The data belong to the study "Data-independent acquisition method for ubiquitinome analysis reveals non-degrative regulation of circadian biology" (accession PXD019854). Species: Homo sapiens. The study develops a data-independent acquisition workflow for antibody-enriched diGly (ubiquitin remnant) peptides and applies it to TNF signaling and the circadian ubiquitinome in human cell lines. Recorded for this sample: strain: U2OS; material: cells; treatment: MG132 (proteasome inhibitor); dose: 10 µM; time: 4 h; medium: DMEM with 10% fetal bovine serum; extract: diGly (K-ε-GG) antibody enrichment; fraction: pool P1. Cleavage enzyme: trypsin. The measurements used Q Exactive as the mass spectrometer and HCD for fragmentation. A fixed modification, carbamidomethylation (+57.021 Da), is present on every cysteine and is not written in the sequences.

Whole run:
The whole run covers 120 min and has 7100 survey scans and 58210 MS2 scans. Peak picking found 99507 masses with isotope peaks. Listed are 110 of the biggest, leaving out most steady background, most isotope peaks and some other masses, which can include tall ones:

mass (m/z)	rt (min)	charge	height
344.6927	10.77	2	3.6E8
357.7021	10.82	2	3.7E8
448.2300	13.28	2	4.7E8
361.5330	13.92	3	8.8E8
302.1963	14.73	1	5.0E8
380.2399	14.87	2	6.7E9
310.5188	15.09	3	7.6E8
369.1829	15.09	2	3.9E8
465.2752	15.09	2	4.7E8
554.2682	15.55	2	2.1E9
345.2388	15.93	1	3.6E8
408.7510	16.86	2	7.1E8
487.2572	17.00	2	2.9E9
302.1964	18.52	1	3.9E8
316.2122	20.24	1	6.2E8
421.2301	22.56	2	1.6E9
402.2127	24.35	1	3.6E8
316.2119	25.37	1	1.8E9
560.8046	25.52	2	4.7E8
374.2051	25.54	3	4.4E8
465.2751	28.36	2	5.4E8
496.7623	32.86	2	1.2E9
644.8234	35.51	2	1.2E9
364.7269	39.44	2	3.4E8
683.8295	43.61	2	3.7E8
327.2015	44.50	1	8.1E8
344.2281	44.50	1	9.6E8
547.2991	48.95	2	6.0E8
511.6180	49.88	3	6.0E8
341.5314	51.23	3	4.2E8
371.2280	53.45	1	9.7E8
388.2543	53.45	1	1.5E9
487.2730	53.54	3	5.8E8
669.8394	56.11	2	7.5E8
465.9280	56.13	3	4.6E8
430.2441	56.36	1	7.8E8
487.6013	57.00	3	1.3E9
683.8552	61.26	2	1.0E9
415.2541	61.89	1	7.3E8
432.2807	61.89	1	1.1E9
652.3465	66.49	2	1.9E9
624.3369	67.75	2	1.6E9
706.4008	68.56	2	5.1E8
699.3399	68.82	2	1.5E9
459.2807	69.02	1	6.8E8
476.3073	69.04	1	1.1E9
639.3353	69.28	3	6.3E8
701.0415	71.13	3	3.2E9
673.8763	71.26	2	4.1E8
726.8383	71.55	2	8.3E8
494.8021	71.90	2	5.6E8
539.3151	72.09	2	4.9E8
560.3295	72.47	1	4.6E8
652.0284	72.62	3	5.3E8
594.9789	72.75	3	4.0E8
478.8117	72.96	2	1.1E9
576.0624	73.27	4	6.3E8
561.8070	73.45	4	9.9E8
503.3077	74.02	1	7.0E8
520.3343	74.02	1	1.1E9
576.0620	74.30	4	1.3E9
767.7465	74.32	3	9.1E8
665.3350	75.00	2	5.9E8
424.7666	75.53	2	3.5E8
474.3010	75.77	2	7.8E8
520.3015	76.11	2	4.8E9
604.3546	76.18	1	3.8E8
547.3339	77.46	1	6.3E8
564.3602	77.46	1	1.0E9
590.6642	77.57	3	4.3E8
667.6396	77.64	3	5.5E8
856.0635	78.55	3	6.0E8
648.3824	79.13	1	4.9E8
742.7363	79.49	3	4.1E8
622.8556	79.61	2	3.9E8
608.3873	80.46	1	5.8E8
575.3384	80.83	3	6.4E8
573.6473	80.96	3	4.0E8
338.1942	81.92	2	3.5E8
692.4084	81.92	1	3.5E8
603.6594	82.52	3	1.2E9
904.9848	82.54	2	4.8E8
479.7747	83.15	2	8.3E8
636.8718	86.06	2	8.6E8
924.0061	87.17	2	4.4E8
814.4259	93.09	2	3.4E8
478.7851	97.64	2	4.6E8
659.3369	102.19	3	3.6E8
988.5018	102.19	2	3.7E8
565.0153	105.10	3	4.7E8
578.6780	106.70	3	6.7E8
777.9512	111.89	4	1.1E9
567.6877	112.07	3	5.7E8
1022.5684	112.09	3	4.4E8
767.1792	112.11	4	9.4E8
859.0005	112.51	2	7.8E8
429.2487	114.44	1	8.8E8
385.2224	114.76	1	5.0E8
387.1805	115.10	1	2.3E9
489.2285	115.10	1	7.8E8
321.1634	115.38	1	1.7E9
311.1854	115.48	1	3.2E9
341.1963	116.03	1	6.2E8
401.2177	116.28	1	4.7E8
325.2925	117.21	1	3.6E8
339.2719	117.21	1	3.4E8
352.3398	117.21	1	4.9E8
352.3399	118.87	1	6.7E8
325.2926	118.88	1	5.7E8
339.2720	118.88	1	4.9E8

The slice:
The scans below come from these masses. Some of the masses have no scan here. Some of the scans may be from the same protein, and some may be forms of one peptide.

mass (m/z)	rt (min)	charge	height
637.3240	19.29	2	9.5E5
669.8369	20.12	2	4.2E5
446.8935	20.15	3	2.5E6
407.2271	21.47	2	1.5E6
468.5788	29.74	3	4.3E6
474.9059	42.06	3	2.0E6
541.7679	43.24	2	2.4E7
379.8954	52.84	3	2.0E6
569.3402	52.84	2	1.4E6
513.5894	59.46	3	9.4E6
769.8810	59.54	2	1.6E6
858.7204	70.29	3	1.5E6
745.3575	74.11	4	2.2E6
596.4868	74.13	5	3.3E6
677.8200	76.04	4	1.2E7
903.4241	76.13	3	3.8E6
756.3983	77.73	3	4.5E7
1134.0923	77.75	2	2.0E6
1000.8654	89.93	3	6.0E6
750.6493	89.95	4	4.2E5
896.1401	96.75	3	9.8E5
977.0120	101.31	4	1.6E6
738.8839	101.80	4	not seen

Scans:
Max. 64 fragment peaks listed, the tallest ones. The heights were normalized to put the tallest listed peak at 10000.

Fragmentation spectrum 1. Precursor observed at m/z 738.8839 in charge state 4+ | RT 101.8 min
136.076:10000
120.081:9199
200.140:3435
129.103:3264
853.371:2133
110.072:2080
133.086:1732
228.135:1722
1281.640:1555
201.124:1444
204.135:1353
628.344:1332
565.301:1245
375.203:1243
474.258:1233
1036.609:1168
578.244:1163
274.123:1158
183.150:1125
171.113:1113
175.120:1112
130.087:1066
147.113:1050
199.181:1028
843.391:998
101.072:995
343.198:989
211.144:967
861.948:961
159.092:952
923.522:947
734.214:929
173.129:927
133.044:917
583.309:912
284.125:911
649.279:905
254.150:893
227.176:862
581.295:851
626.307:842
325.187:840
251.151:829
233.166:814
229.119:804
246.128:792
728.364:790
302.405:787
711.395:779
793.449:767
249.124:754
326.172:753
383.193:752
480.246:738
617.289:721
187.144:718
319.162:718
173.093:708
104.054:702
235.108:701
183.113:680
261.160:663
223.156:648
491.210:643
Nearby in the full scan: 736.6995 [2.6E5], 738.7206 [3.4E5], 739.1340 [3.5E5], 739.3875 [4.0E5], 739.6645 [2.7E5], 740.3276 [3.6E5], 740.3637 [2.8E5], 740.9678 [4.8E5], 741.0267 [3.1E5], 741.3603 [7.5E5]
Match: LPADVSPINYSLCLKPDLLDFTFEGK - 90%
Fragment ions:
120.08 Imm-F
129.10 y1-18
130.09 y1-17
133.04 Imm-C(cam)
136.08 Imm-Y
147.11 y1
183.15 a2
204.14 y2
211.14 b2
284.13 internal PAD
325.19 internal PIN
326.17 internal PDL
383.19 internal PADV
480.25 y4
565.30 b6-18
581.30 y5
583.31 b6
728.36 y6
793.45 b8
843.39 y7
1281.64 y11

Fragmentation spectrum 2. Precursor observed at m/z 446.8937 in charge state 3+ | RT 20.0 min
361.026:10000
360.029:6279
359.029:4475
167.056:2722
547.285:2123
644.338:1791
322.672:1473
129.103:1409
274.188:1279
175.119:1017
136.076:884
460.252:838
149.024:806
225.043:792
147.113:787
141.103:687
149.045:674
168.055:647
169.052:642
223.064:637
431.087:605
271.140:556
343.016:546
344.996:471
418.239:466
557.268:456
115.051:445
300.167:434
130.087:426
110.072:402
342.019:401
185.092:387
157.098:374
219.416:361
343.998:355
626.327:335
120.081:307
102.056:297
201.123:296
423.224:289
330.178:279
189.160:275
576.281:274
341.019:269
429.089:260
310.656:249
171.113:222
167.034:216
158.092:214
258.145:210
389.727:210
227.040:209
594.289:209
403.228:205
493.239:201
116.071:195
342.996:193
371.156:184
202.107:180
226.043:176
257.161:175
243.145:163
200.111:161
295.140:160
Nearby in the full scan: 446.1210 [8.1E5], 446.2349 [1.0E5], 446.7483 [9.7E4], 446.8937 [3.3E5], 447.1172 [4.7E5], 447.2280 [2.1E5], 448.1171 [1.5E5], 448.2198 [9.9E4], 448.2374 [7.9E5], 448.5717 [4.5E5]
Match: SK(gg)YTTPSGEVR - 99%
Fragment ions:
102.06 Imm-E
136.08 Imm-Y
158.09 y1-17
175.12 y1
257.16 y2-17
274.19 y2
322.67 y6^2+
330.18 b2
371.16 internal PSGE
403.23 y3
460.25 y4
493.24 b3
547.29 y5
576.28 b4-18
594.29 b4
626.33 y10^2+
644.34 y6

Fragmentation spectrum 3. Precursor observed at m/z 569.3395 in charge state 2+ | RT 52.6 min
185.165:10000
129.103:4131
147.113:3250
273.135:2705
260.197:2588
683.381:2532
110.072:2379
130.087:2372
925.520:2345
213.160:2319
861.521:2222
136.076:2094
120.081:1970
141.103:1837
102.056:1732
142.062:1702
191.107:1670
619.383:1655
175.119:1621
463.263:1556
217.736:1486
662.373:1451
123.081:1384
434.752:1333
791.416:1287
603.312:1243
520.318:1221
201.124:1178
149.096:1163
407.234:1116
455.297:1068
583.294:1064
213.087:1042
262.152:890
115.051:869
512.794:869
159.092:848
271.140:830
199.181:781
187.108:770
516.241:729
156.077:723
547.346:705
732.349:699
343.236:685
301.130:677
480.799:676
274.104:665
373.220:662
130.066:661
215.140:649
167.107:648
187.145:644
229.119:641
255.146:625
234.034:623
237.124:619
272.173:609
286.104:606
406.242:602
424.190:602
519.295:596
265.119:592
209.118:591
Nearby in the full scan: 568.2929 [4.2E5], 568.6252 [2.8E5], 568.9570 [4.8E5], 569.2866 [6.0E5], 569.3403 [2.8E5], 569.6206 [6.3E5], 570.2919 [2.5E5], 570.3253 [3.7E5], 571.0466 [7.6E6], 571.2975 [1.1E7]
Match: LVK(gg)YLM(ox)LK - 60%; or LVK(gg)YLM(ox)IK - 35%
Fragment ions for the leading candidate:
129.10 y1-18
130.09 y1-17
136.08 Imm-Y
147.11 y1
185.17 a2
213.16 b2
260.20 y2
343.24 y3-64
407.23 y3
424.19 internal YLM(ox)
455.30 b3
463.26 y6^2+
480.80 y7-64^2+
512.79 y7^2+
519.30 internal K(gg)YL
520.32 y4
619.38 y5-64
683.38 y5
861.52 y6-64
925.52 y6

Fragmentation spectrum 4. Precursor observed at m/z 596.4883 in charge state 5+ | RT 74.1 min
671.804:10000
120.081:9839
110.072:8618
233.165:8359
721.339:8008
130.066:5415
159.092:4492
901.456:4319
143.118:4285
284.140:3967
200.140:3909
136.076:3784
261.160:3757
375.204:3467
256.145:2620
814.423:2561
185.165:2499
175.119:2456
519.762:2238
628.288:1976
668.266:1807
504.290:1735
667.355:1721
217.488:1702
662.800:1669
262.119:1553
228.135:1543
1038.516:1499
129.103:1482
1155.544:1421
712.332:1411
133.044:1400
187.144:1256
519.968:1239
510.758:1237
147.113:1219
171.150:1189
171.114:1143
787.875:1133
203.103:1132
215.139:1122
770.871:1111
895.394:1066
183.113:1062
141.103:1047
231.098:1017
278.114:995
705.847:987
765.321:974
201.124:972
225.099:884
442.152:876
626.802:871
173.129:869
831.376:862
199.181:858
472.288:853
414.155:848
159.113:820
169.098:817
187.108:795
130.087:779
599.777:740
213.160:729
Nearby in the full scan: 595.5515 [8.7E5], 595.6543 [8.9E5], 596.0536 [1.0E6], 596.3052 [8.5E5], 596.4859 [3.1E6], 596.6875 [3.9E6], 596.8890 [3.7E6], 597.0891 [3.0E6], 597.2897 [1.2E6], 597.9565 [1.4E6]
Match: LFNISDQHAEPWVVSGCHSFYSK(gg)R - 99%
Fragment ions:
110.07 Imm-H
120.08 Imm-F
133.04 Imm-C(cam)
136.08 Imm-Y
159.09 Imm-W
159.11 internal VS-28
169.10 internal VS-18
173.13 internal IS-28
175.12 y1
183.11 internal IS-18
187.11 internal VS
200.14 internal NI-28
201.12 internal IS
225.10 internal HS
228.14 internal NI
233.17 a2
256.15 internal PW-28
261.16 b2
262.12 internal FN
284.14 internal PW
375.20 b3
442.15 internal SGCH
504.29 y3
510.76 y7-18^2+
519.76 y7^2+
599.78 y8^2+
626.80 b11^2+
628.29 y9^2+
662.80 y10-18^2+
667.36 y4
671.80 y10^2+
712.33 y11-18^2+
721.34 y11^2+
770.87 y12^2+
814.42 y5
901.46 y6
1038.52 y7
1155.54 b10

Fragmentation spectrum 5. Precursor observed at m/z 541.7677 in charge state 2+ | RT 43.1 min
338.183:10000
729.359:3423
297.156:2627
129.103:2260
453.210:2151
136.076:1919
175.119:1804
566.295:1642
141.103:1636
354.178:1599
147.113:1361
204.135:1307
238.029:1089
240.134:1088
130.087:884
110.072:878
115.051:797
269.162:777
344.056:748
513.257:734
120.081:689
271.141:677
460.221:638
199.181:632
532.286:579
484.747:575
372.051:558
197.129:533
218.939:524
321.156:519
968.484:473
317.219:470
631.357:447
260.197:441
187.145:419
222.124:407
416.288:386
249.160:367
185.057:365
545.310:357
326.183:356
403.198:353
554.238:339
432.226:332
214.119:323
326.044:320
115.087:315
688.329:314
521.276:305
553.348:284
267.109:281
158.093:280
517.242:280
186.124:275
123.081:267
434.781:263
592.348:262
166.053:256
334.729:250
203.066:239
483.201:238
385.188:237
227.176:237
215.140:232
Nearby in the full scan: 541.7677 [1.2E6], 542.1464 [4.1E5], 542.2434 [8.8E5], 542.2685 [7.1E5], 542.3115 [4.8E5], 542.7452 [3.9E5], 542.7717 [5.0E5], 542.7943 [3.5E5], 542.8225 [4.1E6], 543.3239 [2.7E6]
Match: (pyro)-QK(gg)YLDYR - 99%
Fragment ions:
136.08 Imm-Y
158.09 y1-17
175.12 y1
321.16 y2-17
326.18 a2
338.18 y2
354.18 b2
453.21 y3
517.24 b3
566.30 y4
729.36 y5

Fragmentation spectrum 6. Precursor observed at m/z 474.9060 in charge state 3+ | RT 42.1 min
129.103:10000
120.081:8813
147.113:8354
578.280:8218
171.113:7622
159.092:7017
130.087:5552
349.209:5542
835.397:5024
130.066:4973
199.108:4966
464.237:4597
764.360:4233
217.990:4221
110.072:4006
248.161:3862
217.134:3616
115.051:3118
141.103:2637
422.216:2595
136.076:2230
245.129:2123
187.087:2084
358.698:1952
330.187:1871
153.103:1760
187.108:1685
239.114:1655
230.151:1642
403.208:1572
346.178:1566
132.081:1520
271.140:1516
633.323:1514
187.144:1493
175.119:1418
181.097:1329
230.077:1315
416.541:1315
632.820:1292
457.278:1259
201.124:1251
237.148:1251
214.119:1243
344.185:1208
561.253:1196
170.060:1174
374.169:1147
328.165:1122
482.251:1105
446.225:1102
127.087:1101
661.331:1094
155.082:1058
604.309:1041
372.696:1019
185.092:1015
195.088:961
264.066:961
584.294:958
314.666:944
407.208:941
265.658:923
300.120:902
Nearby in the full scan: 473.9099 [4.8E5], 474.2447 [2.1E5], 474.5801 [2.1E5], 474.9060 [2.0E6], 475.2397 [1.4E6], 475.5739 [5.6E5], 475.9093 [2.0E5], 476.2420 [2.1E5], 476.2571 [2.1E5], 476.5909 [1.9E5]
Match: TPFK(gg)AWNDTTK - 99%
Fragment ions:
120.08 Imm-F
129.10 y1-18
130.09 y1-17
147.11 y1
159.09 Imm-W
171.11 a2
181.10 b2-18
199.11 b2
217.13 internal PF-28
230.08 internal ND
230.15 y2-18
245.13 internal PF
248.16 y2
328.17 b3-18
346.18 b3
349.21 y3
374.17 y6-17^2+
446.23 y4-18
464.24 y4
561.25 y5-17
578.28 y5
661.33 y10^2+
764.36 y6
835.40 y7

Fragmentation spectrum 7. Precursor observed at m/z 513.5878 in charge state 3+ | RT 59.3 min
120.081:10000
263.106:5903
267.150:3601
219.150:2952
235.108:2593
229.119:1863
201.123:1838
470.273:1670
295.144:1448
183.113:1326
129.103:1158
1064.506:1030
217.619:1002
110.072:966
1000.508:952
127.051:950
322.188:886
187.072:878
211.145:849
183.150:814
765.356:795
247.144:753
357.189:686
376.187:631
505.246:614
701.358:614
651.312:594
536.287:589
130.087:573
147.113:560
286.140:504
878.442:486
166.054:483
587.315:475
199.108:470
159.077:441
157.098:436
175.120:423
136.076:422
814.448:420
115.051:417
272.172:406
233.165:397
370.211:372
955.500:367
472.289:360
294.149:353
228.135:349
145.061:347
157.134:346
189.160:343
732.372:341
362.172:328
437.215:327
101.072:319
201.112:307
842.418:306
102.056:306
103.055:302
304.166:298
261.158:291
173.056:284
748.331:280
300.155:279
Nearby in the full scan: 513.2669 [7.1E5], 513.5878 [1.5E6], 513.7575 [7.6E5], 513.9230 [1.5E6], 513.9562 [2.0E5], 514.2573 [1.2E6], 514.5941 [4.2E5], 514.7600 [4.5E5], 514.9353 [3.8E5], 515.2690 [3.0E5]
Match: IDFVGELNDK(gg)M(ox)K - 99%
Fragment ions:
102.06 Imm-E
120.08 Imm-F
129.10 y1-18
130.09 y1-17
147.11 y1
201.12 a2
229.12 b2
286.14 internal VGE
294.15 y2
300.16 internal GEL
304.17 internal FVG
362.17 internal DFV
376.19 b3
472.29 y3-64
536.29 y3
587.32 y4-64
651.31 y4
701.36 y5-64
748.33 y5-17
765.36 y5
814.45 y6-64
878.44 y6
1000.51 y8-64
1064.51 y8

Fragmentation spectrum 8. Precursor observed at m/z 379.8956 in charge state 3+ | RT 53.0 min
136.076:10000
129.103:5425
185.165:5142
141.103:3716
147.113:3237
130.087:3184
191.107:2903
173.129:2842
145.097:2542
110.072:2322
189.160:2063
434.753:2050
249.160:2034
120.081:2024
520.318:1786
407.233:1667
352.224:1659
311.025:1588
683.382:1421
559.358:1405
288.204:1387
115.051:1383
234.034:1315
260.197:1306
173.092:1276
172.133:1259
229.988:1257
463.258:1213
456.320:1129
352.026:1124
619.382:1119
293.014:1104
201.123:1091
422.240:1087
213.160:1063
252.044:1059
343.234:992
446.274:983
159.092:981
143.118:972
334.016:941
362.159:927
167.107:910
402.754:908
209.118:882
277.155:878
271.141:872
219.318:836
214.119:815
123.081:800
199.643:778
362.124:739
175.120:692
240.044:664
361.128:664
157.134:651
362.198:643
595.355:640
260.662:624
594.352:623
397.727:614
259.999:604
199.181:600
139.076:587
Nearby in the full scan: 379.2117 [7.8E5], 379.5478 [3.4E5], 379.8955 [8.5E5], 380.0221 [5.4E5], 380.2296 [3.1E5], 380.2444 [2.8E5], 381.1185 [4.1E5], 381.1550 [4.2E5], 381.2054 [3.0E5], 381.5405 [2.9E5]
Match: LVK(gg)YLM(ox)LK - 60%; or LVK(gg)YLM(ox)IK - 35%
Fragment ions for the leading candidate:
129.10 y1-18
130.09 y1-17
136.08 Imm-Y
147.11 y1
185.17 a2
213.16 b2
260.20 y2
260.66 y4^2+
343.23 y3-64
407.23 y3
456.32 y4-64
520.32 y4
619.38 y5-64
683.38 y5

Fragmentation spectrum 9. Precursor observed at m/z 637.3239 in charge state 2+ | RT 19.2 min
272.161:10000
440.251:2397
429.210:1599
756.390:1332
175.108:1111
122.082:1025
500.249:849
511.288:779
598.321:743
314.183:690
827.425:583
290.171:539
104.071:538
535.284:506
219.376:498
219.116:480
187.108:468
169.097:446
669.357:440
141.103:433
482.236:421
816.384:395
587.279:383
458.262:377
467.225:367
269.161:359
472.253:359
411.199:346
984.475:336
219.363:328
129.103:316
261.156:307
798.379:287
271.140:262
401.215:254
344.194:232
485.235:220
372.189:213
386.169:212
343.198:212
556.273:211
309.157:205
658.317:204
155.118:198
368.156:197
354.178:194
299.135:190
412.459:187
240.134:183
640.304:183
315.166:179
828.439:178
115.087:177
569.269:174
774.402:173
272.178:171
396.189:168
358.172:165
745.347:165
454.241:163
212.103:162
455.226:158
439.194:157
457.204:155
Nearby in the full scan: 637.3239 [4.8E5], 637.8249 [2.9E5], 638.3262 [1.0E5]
Match: unassigned

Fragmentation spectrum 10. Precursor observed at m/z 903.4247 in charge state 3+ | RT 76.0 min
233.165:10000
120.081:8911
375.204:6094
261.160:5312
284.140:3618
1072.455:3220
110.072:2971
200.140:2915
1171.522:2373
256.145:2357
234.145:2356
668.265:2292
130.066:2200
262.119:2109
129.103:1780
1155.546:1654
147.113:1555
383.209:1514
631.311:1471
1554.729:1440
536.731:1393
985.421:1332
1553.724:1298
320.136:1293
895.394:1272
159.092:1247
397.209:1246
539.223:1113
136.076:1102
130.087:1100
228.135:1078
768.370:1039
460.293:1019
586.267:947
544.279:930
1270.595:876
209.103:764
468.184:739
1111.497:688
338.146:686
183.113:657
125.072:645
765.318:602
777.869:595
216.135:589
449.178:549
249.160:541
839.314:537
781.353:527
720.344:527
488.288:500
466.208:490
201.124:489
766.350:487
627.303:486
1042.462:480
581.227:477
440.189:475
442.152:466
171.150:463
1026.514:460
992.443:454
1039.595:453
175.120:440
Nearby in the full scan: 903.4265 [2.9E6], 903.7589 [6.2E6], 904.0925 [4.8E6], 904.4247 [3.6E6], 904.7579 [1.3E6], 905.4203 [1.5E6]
Against scan 4, the neutral mass is about 270.15 Da lighter. Recurring here: that scan's b2, b3 and b10. Moved by the same mass, divided by the ion's charge: that scan's y4 to 397.21 (y3 here), y5 to 544.28 (y4 here), y6 to 631.31 (y5 here), y7 to 768.37 (y6 here), y10^2+ to 536.73 (y9^2+ here).
Match: LFNISDQHAEPWVVSGCHSFYSK - 99%
Fragment ions:
110.07 Imm-H
120.08 Imm-F
129.10 y1-18
130.09 y1-17
136.08 Imm-Y
147.11 y1
159.09 Imm-W
183.11 internal IS-18
200.14 internal NI-28
201.12 internal IS
209.10 internal HA
216.14 y2-18
228.14 internal NI
233.17 a2
234.15 y2
256.15 internal PW-28
261.16 b2
262.12 internal FN
284.14 internal PW
320.14 internal HAE-18
338.15 internal HAE
375.20 b3
383.21 internal PWV
397.21 y3
442.15 internal SGCH
460.29 a4
466.21 internal QHAE
468.18 internal SDQH
488.29 b4
536.73 y9^2+
544.28 y4
586.27 y10^2+
631.31 y5
768.37 y6
985.42 y8
1072.46 y9
1155.55 b10
1171.52 y10
1270.60 y11
1553.72 y13
1554.73 y13 iso1

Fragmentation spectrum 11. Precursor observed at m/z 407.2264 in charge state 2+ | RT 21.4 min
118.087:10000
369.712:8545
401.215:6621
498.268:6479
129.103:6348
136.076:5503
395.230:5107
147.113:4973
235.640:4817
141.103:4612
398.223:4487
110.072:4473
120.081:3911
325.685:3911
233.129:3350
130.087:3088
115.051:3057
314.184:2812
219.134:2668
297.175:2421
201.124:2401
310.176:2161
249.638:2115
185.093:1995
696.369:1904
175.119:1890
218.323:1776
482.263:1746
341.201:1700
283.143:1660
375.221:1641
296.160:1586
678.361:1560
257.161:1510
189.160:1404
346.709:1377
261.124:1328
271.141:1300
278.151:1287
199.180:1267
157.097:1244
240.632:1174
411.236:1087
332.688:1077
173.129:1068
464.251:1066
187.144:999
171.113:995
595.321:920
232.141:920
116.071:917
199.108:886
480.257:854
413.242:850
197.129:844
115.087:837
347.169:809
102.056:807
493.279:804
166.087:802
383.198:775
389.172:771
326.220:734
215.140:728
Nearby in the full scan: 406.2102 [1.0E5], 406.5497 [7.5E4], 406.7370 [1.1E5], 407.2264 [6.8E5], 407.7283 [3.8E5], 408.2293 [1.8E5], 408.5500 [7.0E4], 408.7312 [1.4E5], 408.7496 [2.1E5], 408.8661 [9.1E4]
Match: K(gg)ASPPTV - 99%
Fragment ions:
118.09 y1
201.12 y2-18
219.13 y2
240.63 b4-18^2+
249.64 b4^2+
278.15 internal PPT-18
296.16 internal PPT
314.18 b2
395.23 y4-18
398.22 precursor-18^2+
401.22 b3
413.24 y4
480.26 b4-18
482.26 y5-18
498.27 b4
595.32 b5
678.36 b6-18
696.37 b6

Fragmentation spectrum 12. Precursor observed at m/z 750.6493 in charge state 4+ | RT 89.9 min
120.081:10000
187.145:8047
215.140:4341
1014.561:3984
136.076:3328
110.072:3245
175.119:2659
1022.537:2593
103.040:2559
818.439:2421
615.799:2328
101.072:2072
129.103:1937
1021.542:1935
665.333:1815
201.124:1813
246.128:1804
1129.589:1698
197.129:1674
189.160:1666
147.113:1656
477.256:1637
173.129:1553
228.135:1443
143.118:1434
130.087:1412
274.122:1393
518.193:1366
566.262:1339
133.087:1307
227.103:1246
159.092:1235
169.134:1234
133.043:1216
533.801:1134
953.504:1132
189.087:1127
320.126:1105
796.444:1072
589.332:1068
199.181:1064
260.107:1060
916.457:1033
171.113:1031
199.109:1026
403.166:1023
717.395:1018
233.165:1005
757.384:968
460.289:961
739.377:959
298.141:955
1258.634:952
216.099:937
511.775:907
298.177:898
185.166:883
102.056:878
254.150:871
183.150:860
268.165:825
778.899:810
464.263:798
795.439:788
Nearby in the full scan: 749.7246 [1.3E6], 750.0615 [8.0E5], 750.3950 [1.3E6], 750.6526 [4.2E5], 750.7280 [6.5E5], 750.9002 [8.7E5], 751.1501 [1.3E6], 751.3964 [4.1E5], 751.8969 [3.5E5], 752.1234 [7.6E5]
Match: TLGANAQTLTLLATVCLEDPVTQEK(gg)AK - 90%
Fragment ions:
101.07 Imm-Q
102.06 Imm-E
129.10 y1-18
130.09 y1-17
133.04 Imm-C(cam)
147.11 y1
187.15 a2
197.13 b2-18
201.12 y2-17
215.14 b2
254.15 b3-18
298.18 internal PVT
403.17 internal CLE
460.29 y3
518.19 internal CLED
589.33 y4
717.40 y5
739.38 b8-18
757.38 b8
818.44 y6
953.50 b10-18
1014.56 y8
1129.59 y9
1258.63 y10

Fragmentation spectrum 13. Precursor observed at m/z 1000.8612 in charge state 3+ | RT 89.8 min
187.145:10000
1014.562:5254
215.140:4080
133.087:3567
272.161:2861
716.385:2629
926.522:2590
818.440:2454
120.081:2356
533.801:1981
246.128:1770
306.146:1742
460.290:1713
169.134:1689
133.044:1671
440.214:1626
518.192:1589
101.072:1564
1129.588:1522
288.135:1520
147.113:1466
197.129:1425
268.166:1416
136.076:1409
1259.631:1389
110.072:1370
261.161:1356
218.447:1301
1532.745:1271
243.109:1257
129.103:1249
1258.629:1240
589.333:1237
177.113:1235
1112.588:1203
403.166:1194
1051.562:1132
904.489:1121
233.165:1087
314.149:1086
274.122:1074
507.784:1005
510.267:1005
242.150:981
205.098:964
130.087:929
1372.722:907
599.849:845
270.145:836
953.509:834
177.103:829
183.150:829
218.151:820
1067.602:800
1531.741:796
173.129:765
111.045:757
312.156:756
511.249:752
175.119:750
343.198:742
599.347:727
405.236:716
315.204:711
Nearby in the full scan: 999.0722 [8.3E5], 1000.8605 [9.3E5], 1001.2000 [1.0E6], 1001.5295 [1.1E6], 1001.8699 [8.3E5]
Match: TLGANAQTLTLLATVCLEDPVTQEK(gg)AK as its M+1 isotope - 90%
Fragment ions:
101.07 Imm-Q
129.10 y1-18
130.09 y1-17
133.04 Imm-C(cam)
147.11 y1
187.15 a2
197.13 b2-18
215.14 b2
218.15 y2
242.15 internal LGA
243.11 internal GAN
246.13 internal CL-28
272.16 b3
274.12 internal CL
312.16 internal DPV
314.15 internal NAQ
315.20 a4
343.20 b4
403.17 internal CLE
440.21 b5-17
460.29 y3
507.78 y8^2+
510.27 b6-18
511.25 b6-17
518.19 internal CLED
589.33 y4
818.44 y6
953.51 b10-18
1014.56 y8
1129.59 y9
1258.63 y10
1259.63 y10 iso1
1531.74 y12
1532.75 y12 iso1

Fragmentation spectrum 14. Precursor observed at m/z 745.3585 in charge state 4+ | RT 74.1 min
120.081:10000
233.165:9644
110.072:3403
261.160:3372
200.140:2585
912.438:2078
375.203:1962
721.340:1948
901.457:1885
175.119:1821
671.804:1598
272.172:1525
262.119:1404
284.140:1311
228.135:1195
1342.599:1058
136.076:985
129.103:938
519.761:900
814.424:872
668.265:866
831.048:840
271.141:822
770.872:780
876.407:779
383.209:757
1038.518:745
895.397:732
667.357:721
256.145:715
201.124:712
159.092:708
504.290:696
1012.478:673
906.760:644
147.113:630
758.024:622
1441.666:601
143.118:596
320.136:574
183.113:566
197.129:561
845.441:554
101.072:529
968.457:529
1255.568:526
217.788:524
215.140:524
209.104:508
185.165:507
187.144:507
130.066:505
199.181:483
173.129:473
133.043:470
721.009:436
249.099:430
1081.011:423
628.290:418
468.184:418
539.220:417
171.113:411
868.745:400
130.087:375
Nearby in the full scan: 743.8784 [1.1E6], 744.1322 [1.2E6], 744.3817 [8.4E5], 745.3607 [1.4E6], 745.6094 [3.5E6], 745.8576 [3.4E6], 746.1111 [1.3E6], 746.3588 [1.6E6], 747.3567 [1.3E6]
The same neutral mass as scan 4, at another charge and at about the same time. Recurring here: scan 4's y5, y6, y7, y7^2+, y9^2+, y10^2+, y11^2+ and y12^2+.
Match: LFNISDQHAEPWVVSGCHSFYSK(gg)R - 99%
Fragment ions:
101.07 Imm-Q
110.07 Imm-H
120.08 Imm-F
133.04 Imm-C(cam)
136.08 Imm-Y
159.09 Imm-W
173.13 internal IS-28
175.12 y1
183.11 internal IS-18
200.14 internal NI-28
201.12 internal IS
209.10 internal HA
228.14 internal NI
233.17 a2
256.15 internal PW-28
261.16 b2
262.12 internal FN
284.14 internal PW
375.20 b3
383.21 internal PWV
468.18 internal SDQH
504.29 y3
519.76 y7^2+
628.29 y9^2+
667.36 y4
671.80 y10^2+
721.01 y17^3+
721.34 y11^2+
770.87 y12^2+
814.42 y5
831.05 y20^3+
868.75 y21^3+
901.46 y6
906.76 y22^3+
912.44 y14^2+
968.46 y15-17^2+
1012.48 y16^2+
1038.52 y7
1081.01 y17^2+
1255.57 y9
1342.60 y10
1441.67 y11

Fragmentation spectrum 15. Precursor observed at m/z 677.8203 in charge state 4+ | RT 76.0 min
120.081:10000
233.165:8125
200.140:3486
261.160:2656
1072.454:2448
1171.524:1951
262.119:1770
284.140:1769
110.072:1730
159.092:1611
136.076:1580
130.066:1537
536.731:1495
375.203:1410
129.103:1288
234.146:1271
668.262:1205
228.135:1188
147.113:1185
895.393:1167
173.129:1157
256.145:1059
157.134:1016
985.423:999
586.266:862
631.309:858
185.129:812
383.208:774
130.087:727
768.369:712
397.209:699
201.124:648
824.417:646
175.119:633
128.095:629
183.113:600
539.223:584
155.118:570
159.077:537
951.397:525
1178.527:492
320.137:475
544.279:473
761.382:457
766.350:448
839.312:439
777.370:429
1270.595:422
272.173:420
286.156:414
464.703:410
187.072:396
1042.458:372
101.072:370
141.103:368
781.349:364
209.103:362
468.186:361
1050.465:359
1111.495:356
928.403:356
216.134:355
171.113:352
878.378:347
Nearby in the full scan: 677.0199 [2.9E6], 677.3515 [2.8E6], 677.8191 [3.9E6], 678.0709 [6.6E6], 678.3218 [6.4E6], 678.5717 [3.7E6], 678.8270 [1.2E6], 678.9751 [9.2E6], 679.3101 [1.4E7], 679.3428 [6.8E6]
The same neutral mass as scan 10, in a different charge state and at about the same time. Shared peaks include that scan's y5, y6, y8, y9, y9^2+, y10, y10^2+ and y11.
Match: LFNISDQHAEPWVVSGCHSFYSK - 99%
Fragment ions:
101.07 Imm-Q
110.07 Imm-H
120.08 Imm-F
129.10 y1-18
130.09 y1-17
136.08 Imm-Y
147.11 y1
159.09 Imm-W
173.13 internal IS-28
183.11 internal IS-18
200.14 internal NI-28
201.12 internal IS
209.10 internal HA
216.13 y2-18
228.14 internal NI
233.17 a2
234.15 y2
256.15 internal PW-28
261.16 b2
262.12 internal FN
284.14 internal PW
286.16 internal WV
375.20 b3
383.21 internal PWV
397.21 y3
464.70 y7^2+
468.19 internal SDQH
536.73 y9^2+
544.28 y4
586.27 y10^2+
631.31 y5
768.37 y6
777.37 y13^2+
928.40 y7
985.42 y8
1072.45 y9
1171.52 y10
1270.60 y11

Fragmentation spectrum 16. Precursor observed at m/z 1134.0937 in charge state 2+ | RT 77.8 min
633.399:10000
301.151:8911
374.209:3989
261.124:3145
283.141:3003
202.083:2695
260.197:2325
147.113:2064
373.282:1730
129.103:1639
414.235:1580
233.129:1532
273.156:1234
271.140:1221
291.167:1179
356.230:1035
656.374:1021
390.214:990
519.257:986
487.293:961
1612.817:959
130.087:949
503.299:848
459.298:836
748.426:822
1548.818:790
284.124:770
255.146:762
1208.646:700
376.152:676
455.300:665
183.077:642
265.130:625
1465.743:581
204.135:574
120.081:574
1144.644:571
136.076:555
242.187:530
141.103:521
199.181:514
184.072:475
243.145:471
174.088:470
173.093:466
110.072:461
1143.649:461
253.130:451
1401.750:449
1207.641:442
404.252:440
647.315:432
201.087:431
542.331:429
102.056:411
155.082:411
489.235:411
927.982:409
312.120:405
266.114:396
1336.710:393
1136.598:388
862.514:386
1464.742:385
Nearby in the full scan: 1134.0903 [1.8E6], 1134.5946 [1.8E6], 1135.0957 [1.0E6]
Match: NSVLK(gg)FEQAQM(ox)LDPYLIK - 99%
Fragment ions:
102.06 Imm-E
120.08 Imm-F
129.10 y1-18
130.09 y1-17
136.08 Imm-Y
147.11 y1
174.09 a2
184.07 b2-18
202.08 b2
233.13 internal PY-28
242.19 y2-18
260.20 y2
261.12 internal PY
273.16 a3
283.14 b3-18
284.12 b3-17
301.15 b3
356.23 internal LK(gg)
373.28 y3
374.21 internal PYL
376.15 internal M(ox)LD
390.21 internal K(gg)F
414.24 b4
455.30 internal VLK(gg)
487.29 internal PYLI
489.24 internal LDPY
503.30 internal LK(gg)F
519.26 internal K(gg)FE
542.33 internal SVLK(gg)
633.40 y5
647.32 internal K(gg)FEQ
656.37 b5
748.43 y6
1136.60 y9
1143.65 y10-64
1144.64 y10-64 iso1
1207.64 y10
1464.74 y12
1465.74 y12 iso1

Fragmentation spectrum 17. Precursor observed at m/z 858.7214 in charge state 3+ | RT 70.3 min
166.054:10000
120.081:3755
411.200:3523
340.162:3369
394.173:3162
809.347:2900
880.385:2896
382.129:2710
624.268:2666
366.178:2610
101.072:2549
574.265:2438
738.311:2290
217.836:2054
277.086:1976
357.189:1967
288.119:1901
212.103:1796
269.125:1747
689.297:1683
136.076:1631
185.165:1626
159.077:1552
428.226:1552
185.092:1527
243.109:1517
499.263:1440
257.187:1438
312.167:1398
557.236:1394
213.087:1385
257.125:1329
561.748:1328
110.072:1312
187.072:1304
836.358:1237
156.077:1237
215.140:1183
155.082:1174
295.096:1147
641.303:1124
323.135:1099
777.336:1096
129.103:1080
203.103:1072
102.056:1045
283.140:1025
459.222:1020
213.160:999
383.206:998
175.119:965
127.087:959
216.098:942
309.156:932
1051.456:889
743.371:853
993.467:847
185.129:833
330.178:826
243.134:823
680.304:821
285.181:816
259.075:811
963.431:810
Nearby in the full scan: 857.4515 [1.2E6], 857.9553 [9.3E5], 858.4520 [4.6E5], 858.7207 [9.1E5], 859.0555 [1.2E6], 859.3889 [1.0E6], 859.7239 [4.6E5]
Match: GPNAAYDFSQAATTGELAANK(gg)SEM(ox) - 99%
Fragment ions:
101.07 Imm-Q
102.06 Imm-E
120.08 Imm-F
127.09 a2
136.08 Imm-Y
155.08 b2
159.08 internal TG
166.05 y1
185.09 internal TT-18
185.13 internal LA
187.07 internal GE
203.10 internal TT
212.10 internal PN
215.14 internal EL-28
216.10 internal SQ
243.13 internal EL
257.13 internal NAA
269.13 b3
277.09 y2-18
283.14 internal PNA
288.12 internal TGE
295.10 y2
312.17 a4
323.14 b4-17
330.18 internal K(gg)S
340.16 b4
357.19 internal NK(gg)
382.13 y3
383.21 a5
394.17 b5-17
411.20 b5
428.23 internal ANK(gg)
459.22 internal K(gg)SE
499.26 internal AANK(gg)
557.24 b6-17
574.27 b6
624.27 y4
689.30 b7
738.31 y5
809.35 y6
836.36 b8
880.39 y7
993.47 y8
1051.46 b10

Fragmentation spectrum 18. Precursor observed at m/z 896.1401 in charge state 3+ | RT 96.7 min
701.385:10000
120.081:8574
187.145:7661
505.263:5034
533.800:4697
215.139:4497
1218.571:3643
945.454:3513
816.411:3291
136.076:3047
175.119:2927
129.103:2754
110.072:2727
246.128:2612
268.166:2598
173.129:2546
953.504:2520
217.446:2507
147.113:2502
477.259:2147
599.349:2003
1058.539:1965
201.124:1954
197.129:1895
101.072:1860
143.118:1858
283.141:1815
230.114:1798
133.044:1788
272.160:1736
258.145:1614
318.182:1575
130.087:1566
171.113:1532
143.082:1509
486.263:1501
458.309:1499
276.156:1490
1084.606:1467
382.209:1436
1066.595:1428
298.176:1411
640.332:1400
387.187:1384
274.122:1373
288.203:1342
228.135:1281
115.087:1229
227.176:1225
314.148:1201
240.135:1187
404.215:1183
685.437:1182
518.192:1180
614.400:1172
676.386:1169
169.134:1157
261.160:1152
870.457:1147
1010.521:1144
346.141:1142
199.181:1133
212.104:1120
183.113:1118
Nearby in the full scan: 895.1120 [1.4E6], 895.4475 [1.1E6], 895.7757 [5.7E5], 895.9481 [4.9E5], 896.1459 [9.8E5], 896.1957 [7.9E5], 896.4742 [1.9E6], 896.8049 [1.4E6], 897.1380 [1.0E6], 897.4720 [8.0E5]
Against scan 12, this peptide measures about 313.17 Da lighter. Shared peaks include that scan's b2 and y1. Moved by the same mass: scan 12's y4 to 276.16 (y2 here), y5 to 404.22 (y3 here), y6 to 505.26 (y4 here), y8 to 701.39 (y6 here), y9 to 816.41 (y7 here).
Match: TLGANAQTLTLLATVCLEDPVTQEK - 99%
Fragment ions:
101.07 Imm-Q
129.10 y1-18
130.09 y1-17
133.04 Imm-C(cam)
147.11 y1
173.13 internal TV-28
183.11 internal TV-18
187.15 a2
197.13 b2-18
199.18 internal LL-28
201.12 internal TV
212.10 internal QT-18
215.14 b2
227.18 internal LL
230.11 internal QT
246.13 internal CL-28
258.15 y2-18
272.16 b3
274.12 internal CL
276.16 y2
298.18 internal PVT
314.15 internal NAQ
387.19 y3-17
404.22 y3
505.26 y4
518.19 internal CLED
701.39 y6
816.41 y7
945.45 y8
953.50 b10-18
1058.54 y9
1066.60 b11-18
1084.61 b11
1218.57 y10
Probably co-isolated: IGFIFVVNDSEDVDGM(ox)QDAGVAVLR/3 at m/z 894.78, with b2 171.11, y1 175.12, y2 288.20, b3 318.18, y4 458.31, y6 614.40, y7 685.44

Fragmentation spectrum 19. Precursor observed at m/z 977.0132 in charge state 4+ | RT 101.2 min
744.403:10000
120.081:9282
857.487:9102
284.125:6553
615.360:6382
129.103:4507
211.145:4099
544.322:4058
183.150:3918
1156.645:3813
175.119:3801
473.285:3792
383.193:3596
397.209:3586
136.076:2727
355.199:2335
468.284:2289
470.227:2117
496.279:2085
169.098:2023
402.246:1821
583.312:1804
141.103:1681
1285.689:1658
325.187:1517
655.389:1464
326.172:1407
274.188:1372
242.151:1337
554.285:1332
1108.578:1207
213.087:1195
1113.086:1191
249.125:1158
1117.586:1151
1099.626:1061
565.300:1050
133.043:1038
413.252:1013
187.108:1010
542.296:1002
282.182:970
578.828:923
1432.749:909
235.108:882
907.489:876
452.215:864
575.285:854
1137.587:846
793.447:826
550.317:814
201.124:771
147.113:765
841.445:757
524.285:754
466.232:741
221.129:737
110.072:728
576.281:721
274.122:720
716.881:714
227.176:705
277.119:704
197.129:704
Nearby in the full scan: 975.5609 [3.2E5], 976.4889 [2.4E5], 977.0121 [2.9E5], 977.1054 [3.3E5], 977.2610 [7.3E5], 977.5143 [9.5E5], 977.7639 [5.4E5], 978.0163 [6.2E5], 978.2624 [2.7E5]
Relative to scan 1, this peptide measures about 952.52 Da heavier. The peaks in common include scan 1's b2, b6 and b8. Shifted by that mass: scan 1's y1 to 1099.63 (y9 here), y2 to 1156.65 (y10 here), y4 to 1432.75 (y12 here).
Match: LPADVSPINYSLCLKPDLLDFTFEGK(gg)LEAAAQVR - 99%
Fragment ions:
120.08 Imm-F
133.04 Imm-C(cam)
136.08 Imm-Y
141.10 internal PA-28
169.10 internal PA
175.12 y1
183.15 a2
187.11 internal VS
201.12 internal SL
211.15 b2
213.09 internal PD
221.13 internal FT-28
227.18 internal LL
249.13 internal FT
274.12 internal LC
274.19 y2
277.12 internal FE
282.18 b3
284.13 internal PAD
325.19 internal PIN
326.17 internal PDL
383.19 internal PADV
397.21 b4
402.25 y3
413.25 internal GK(gg)L
468.28 a5
470.23 internal PADVS
473.29 y4
496.28 b5
542.30 internal EGK(gg)L
544.32 y5
550.32 y9^2+
554.29 internal PDLLD
565.30 b6-18
575.29 internal PINYS
576.28 internal FEGK(gg)
578.83 y10^2+
583.31 b6
615.36 y6
716.88 y12^2+
744.40 y7
793.45 b8
857.49 y8
907.49 b9
1099.63 y9
1108.58 y19-18^2+
1113.09 b20^2+
1117.59 y19^2+
1156.65 y10
1285.69 y11
1432.75 y12

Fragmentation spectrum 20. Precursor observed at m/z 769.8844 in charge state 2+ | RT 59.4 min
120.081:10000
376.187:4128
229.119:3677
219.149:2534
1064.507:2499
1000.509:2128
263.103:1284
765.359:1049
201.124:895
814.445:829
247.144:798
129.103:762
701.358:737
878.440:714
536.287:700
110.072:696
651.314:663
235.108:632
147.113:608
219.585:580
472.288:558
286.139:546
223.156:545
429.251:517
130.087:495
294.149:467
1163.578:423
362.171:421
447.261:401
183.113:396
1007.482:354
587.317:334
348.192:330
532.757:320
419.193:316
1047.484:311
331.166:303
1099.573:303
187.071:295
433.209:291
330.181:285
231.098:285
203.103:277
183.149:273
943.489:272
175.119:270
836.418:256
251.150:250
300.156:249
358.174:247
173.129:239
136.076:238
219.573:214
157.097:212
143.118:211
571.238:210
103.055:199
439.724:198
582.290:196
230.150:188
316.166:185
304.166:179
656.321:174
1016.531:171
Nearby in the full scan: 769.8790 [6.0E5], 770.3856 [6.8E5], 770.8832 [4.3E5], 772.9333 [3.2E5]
The same neutral mass as scan 7, in a different charge state and at about the same time. Recurring here: that scan's b3, y1, y2, y3, y4, y5, y6 and y8.
Match: IDFVGELNDK(gg)M(ox)K - 99%
Fragment ions:
120.08 Imm-F
129.10 y1-18
130.09 y1-17
147.11 y1
157.10 internal VG
187.07 internal GE
201.12 a2
219.15 internal FV-28
229.12 b2
230.15 y2-64
235.11 internal DF-28
247.14 internal FV
263.10 internal DF
286.14 internal VGE
294.15 y2
300.16 internal GEL
304.17 internal FVG
348.19 a3
358.17 b3-18
362.17 internal DFV
376.19 b3
419.19 internal DFVG
433.21 internal FVGE
439.72 y6^2+
472.29 y3-64
532.76 y8^2+
536.29 y3
582.29 y9^2+
587.32 y4-64
651.31 y4
701.36 y5-64
765.36 y5
814.45 y6-64
878.44 y6
943.49 y7-64
1000.51 y8-64
1007.48 y7
1047.48 y8-17
1064.51 y8
1099.57 y9-64
1163.58 y9

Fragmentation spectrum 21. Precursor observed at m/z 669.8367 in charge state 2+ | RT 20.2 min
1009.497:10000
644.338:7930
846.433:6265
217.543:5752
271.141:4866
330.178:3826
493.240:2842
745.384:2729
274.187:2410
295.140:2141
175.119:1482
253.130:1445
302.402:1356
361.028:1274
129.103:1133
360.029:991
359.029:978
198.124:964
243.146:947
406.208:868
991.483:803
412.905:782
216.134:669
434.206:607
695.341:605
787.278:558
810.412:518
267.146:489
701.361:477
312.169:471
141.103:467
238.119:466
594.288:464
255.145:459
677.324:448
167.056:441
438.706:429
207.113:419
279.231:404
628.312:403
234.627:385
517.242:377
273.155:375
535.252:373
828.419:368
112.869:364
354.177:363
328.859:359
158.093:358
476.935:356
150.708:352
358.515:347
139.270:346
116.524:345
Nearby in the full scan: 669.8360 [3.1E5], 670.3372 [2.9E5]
The same neutral mass as scan 2, in a different charge state and at about the same time. Shared peaks include scan 2's b2, b3, b4, y1, y2 and y6.
Match: SK(gg)YTTPSGEVR - 99%
Fragment ions:
158.09 y1-17
175.12 y1
274.19 y2
312.17 b2-18
330.18 b2
406.21 internal K(gg)Y
493.24 b3
594.29 b4
644.34 y6
677.32 b5-18
695.34 b5
745.38 y7
828.42 y8-18
846.43 y8
991.48 y9-18
1009.50 y9

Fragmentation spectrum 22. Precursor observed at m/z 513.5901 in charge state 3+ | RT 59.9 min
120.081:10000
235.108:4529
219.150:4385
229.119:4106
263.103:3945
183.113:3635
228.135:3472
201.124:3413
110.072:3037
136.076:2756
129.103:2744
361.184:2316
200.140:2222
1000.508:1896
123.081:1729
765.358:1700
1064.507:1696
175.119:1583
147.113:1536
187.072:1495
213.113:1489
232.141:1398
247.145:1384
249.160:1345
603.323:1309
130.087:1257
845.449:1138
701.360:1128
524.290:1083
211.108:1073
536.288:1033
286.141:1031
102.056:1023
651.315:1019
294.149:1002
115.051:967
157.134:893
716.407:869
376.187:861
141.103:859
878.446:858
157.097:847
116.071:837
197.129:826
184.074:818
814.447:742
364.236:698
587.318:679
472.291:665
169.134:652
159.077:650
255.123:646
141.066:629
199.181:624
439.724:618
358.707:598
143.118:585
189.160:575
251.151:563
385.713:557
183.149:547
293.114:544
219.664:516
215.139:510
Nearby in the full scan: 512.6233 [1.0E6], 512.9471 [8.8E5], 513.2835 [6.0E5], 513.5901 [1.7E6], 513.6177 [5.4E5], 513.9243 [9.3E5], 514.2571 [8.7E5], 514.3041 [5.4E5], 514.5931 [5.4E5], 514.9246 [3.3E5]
Same neutral mass as scan 20, at another charge and at about the same time. Recurring here: that scan's y1, y2, y3, y4, y5, y6, y6^2+ and y8.
Match: IDFVGELNDK(gg)M(ox)K - 99%
Fragment ions:
102.06 Imm-E
120.08 Imm-F
129.10 y1-18
130.09 y1-17
147.11 y1
201.12 a2
211.11 b2-18
229.12 b2
286.14 internal VGE
294.15 y2
376.19 b3
439.72 y6^2+
472.29 y3-64
536.29 y3
587.32 y4-64
651.32 y4
701.36 y5-64
765.36 y5
814.45 y6-64
878.45 y6
1000.51 y8-64
1064.51 y8

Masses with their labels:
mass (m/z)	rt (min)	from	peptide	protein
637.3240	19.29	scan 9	unknown	-
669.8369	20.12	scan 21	SK(gg)YTTPSGEVR	NPEPPS (or a close relative)
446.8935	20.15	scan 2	SK(gg)YTTPSGEVR	NPEPPS (or a close relative)
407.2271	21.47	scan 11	K(gg)ASPPTV	NPEPPS
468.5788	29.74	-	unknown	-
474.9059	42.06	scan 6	TPFK(gg)AWNDTTK	MAGED1
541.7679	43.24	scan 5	(pyro)-QK(gg)YLDYR	MAGED1
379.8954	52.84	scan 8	LVK(gg)YLM(ox)LK (I or L uncertain)	MAGED1 (or a close relative)
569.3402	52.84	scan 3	LVK(gg)YLM(ox)LK (I or L uncertain)	MAGED1 (or a close relative)
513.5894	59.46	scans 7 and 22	IDFVGELNDK(gg)M(ox)K	NPEPPS (or a close relative)
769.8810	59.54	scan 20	IDFVGELNDK(gg)M(ox)K	NPEPPS (or a close relative)
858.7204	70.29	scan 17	GPNAAYDFSQAATTGELAANK(gg)SEM(ox)	MAGED1
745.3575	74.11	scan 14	LFNISDQHAEPWVVSGCHSFYSK(gg)R	ANAPC7
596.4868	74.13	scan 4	LFNISDQHAEPWVVSGCHSFYSK(gg)R	ANAPC7
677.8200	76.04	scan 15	LFNISDQHAEPWVVSGCHSFYSK	ANAPC7
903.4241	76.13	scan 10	LFNISDQHAEPWVVSGCHSFYSK	ANAPC7
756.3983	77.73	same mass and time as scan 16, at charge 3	NSVLK(gg)FEQAQM(ox)LDPYLIK	ANAPC7
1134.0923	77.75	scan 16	NSVLK(gg)FEQAQM(ox)LDPYLIK	ANAPC7
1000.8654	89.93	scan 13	TLGANAQTLTLLATVCLEDPVTQEK(gg)AK as its M+1 isotope	ANAPC7
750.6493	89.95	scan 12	TLGANAQTLTLLATVCLEDPVTQEK(gg)AK	ANAPC7
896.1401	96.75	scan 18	TLGANAQTLTLLATVCLEDPVTQEK	ANAPC7
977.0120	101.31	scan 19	LPADVSPINYSLCLKPDLLDFTFEGK(gg)LEAAAQVR	NPEPPS
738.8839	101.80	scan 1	LPADVSPINYSLCLKPDLLDFTFEGK	NPEPPS

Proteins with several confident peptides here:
- Scans 1, 2, 7, 11, 19, 20, 21 and 22: 5 peptides of Puromycin-sensitive aminopeptidase (NPEPPS, P55786). These scans cover residues 54-87, 146-157, 162-172 and 913-919 of its 919 residues. 2 of the peptides could also come from a close relative.
- Scans 3, 5, 6, 8 and 17: 4 peptides of Melanoma-associated antigen D1 (MAGED1, Q9Y5V3). These scans cover residues 121-144, 179-189, 478-485 and 614-620 of its 778 residues. 1 of the peptides could also come from a close relative.
- Scans 4, 10, 12, 13, 14, 15, 16 and 18: 5 peptides of Anaphase-promoting complex subunit 7 (ANAPC7, Q9UJX3). These scans cover residues 255-272, 297-320 and 402-428 of its 565 residues.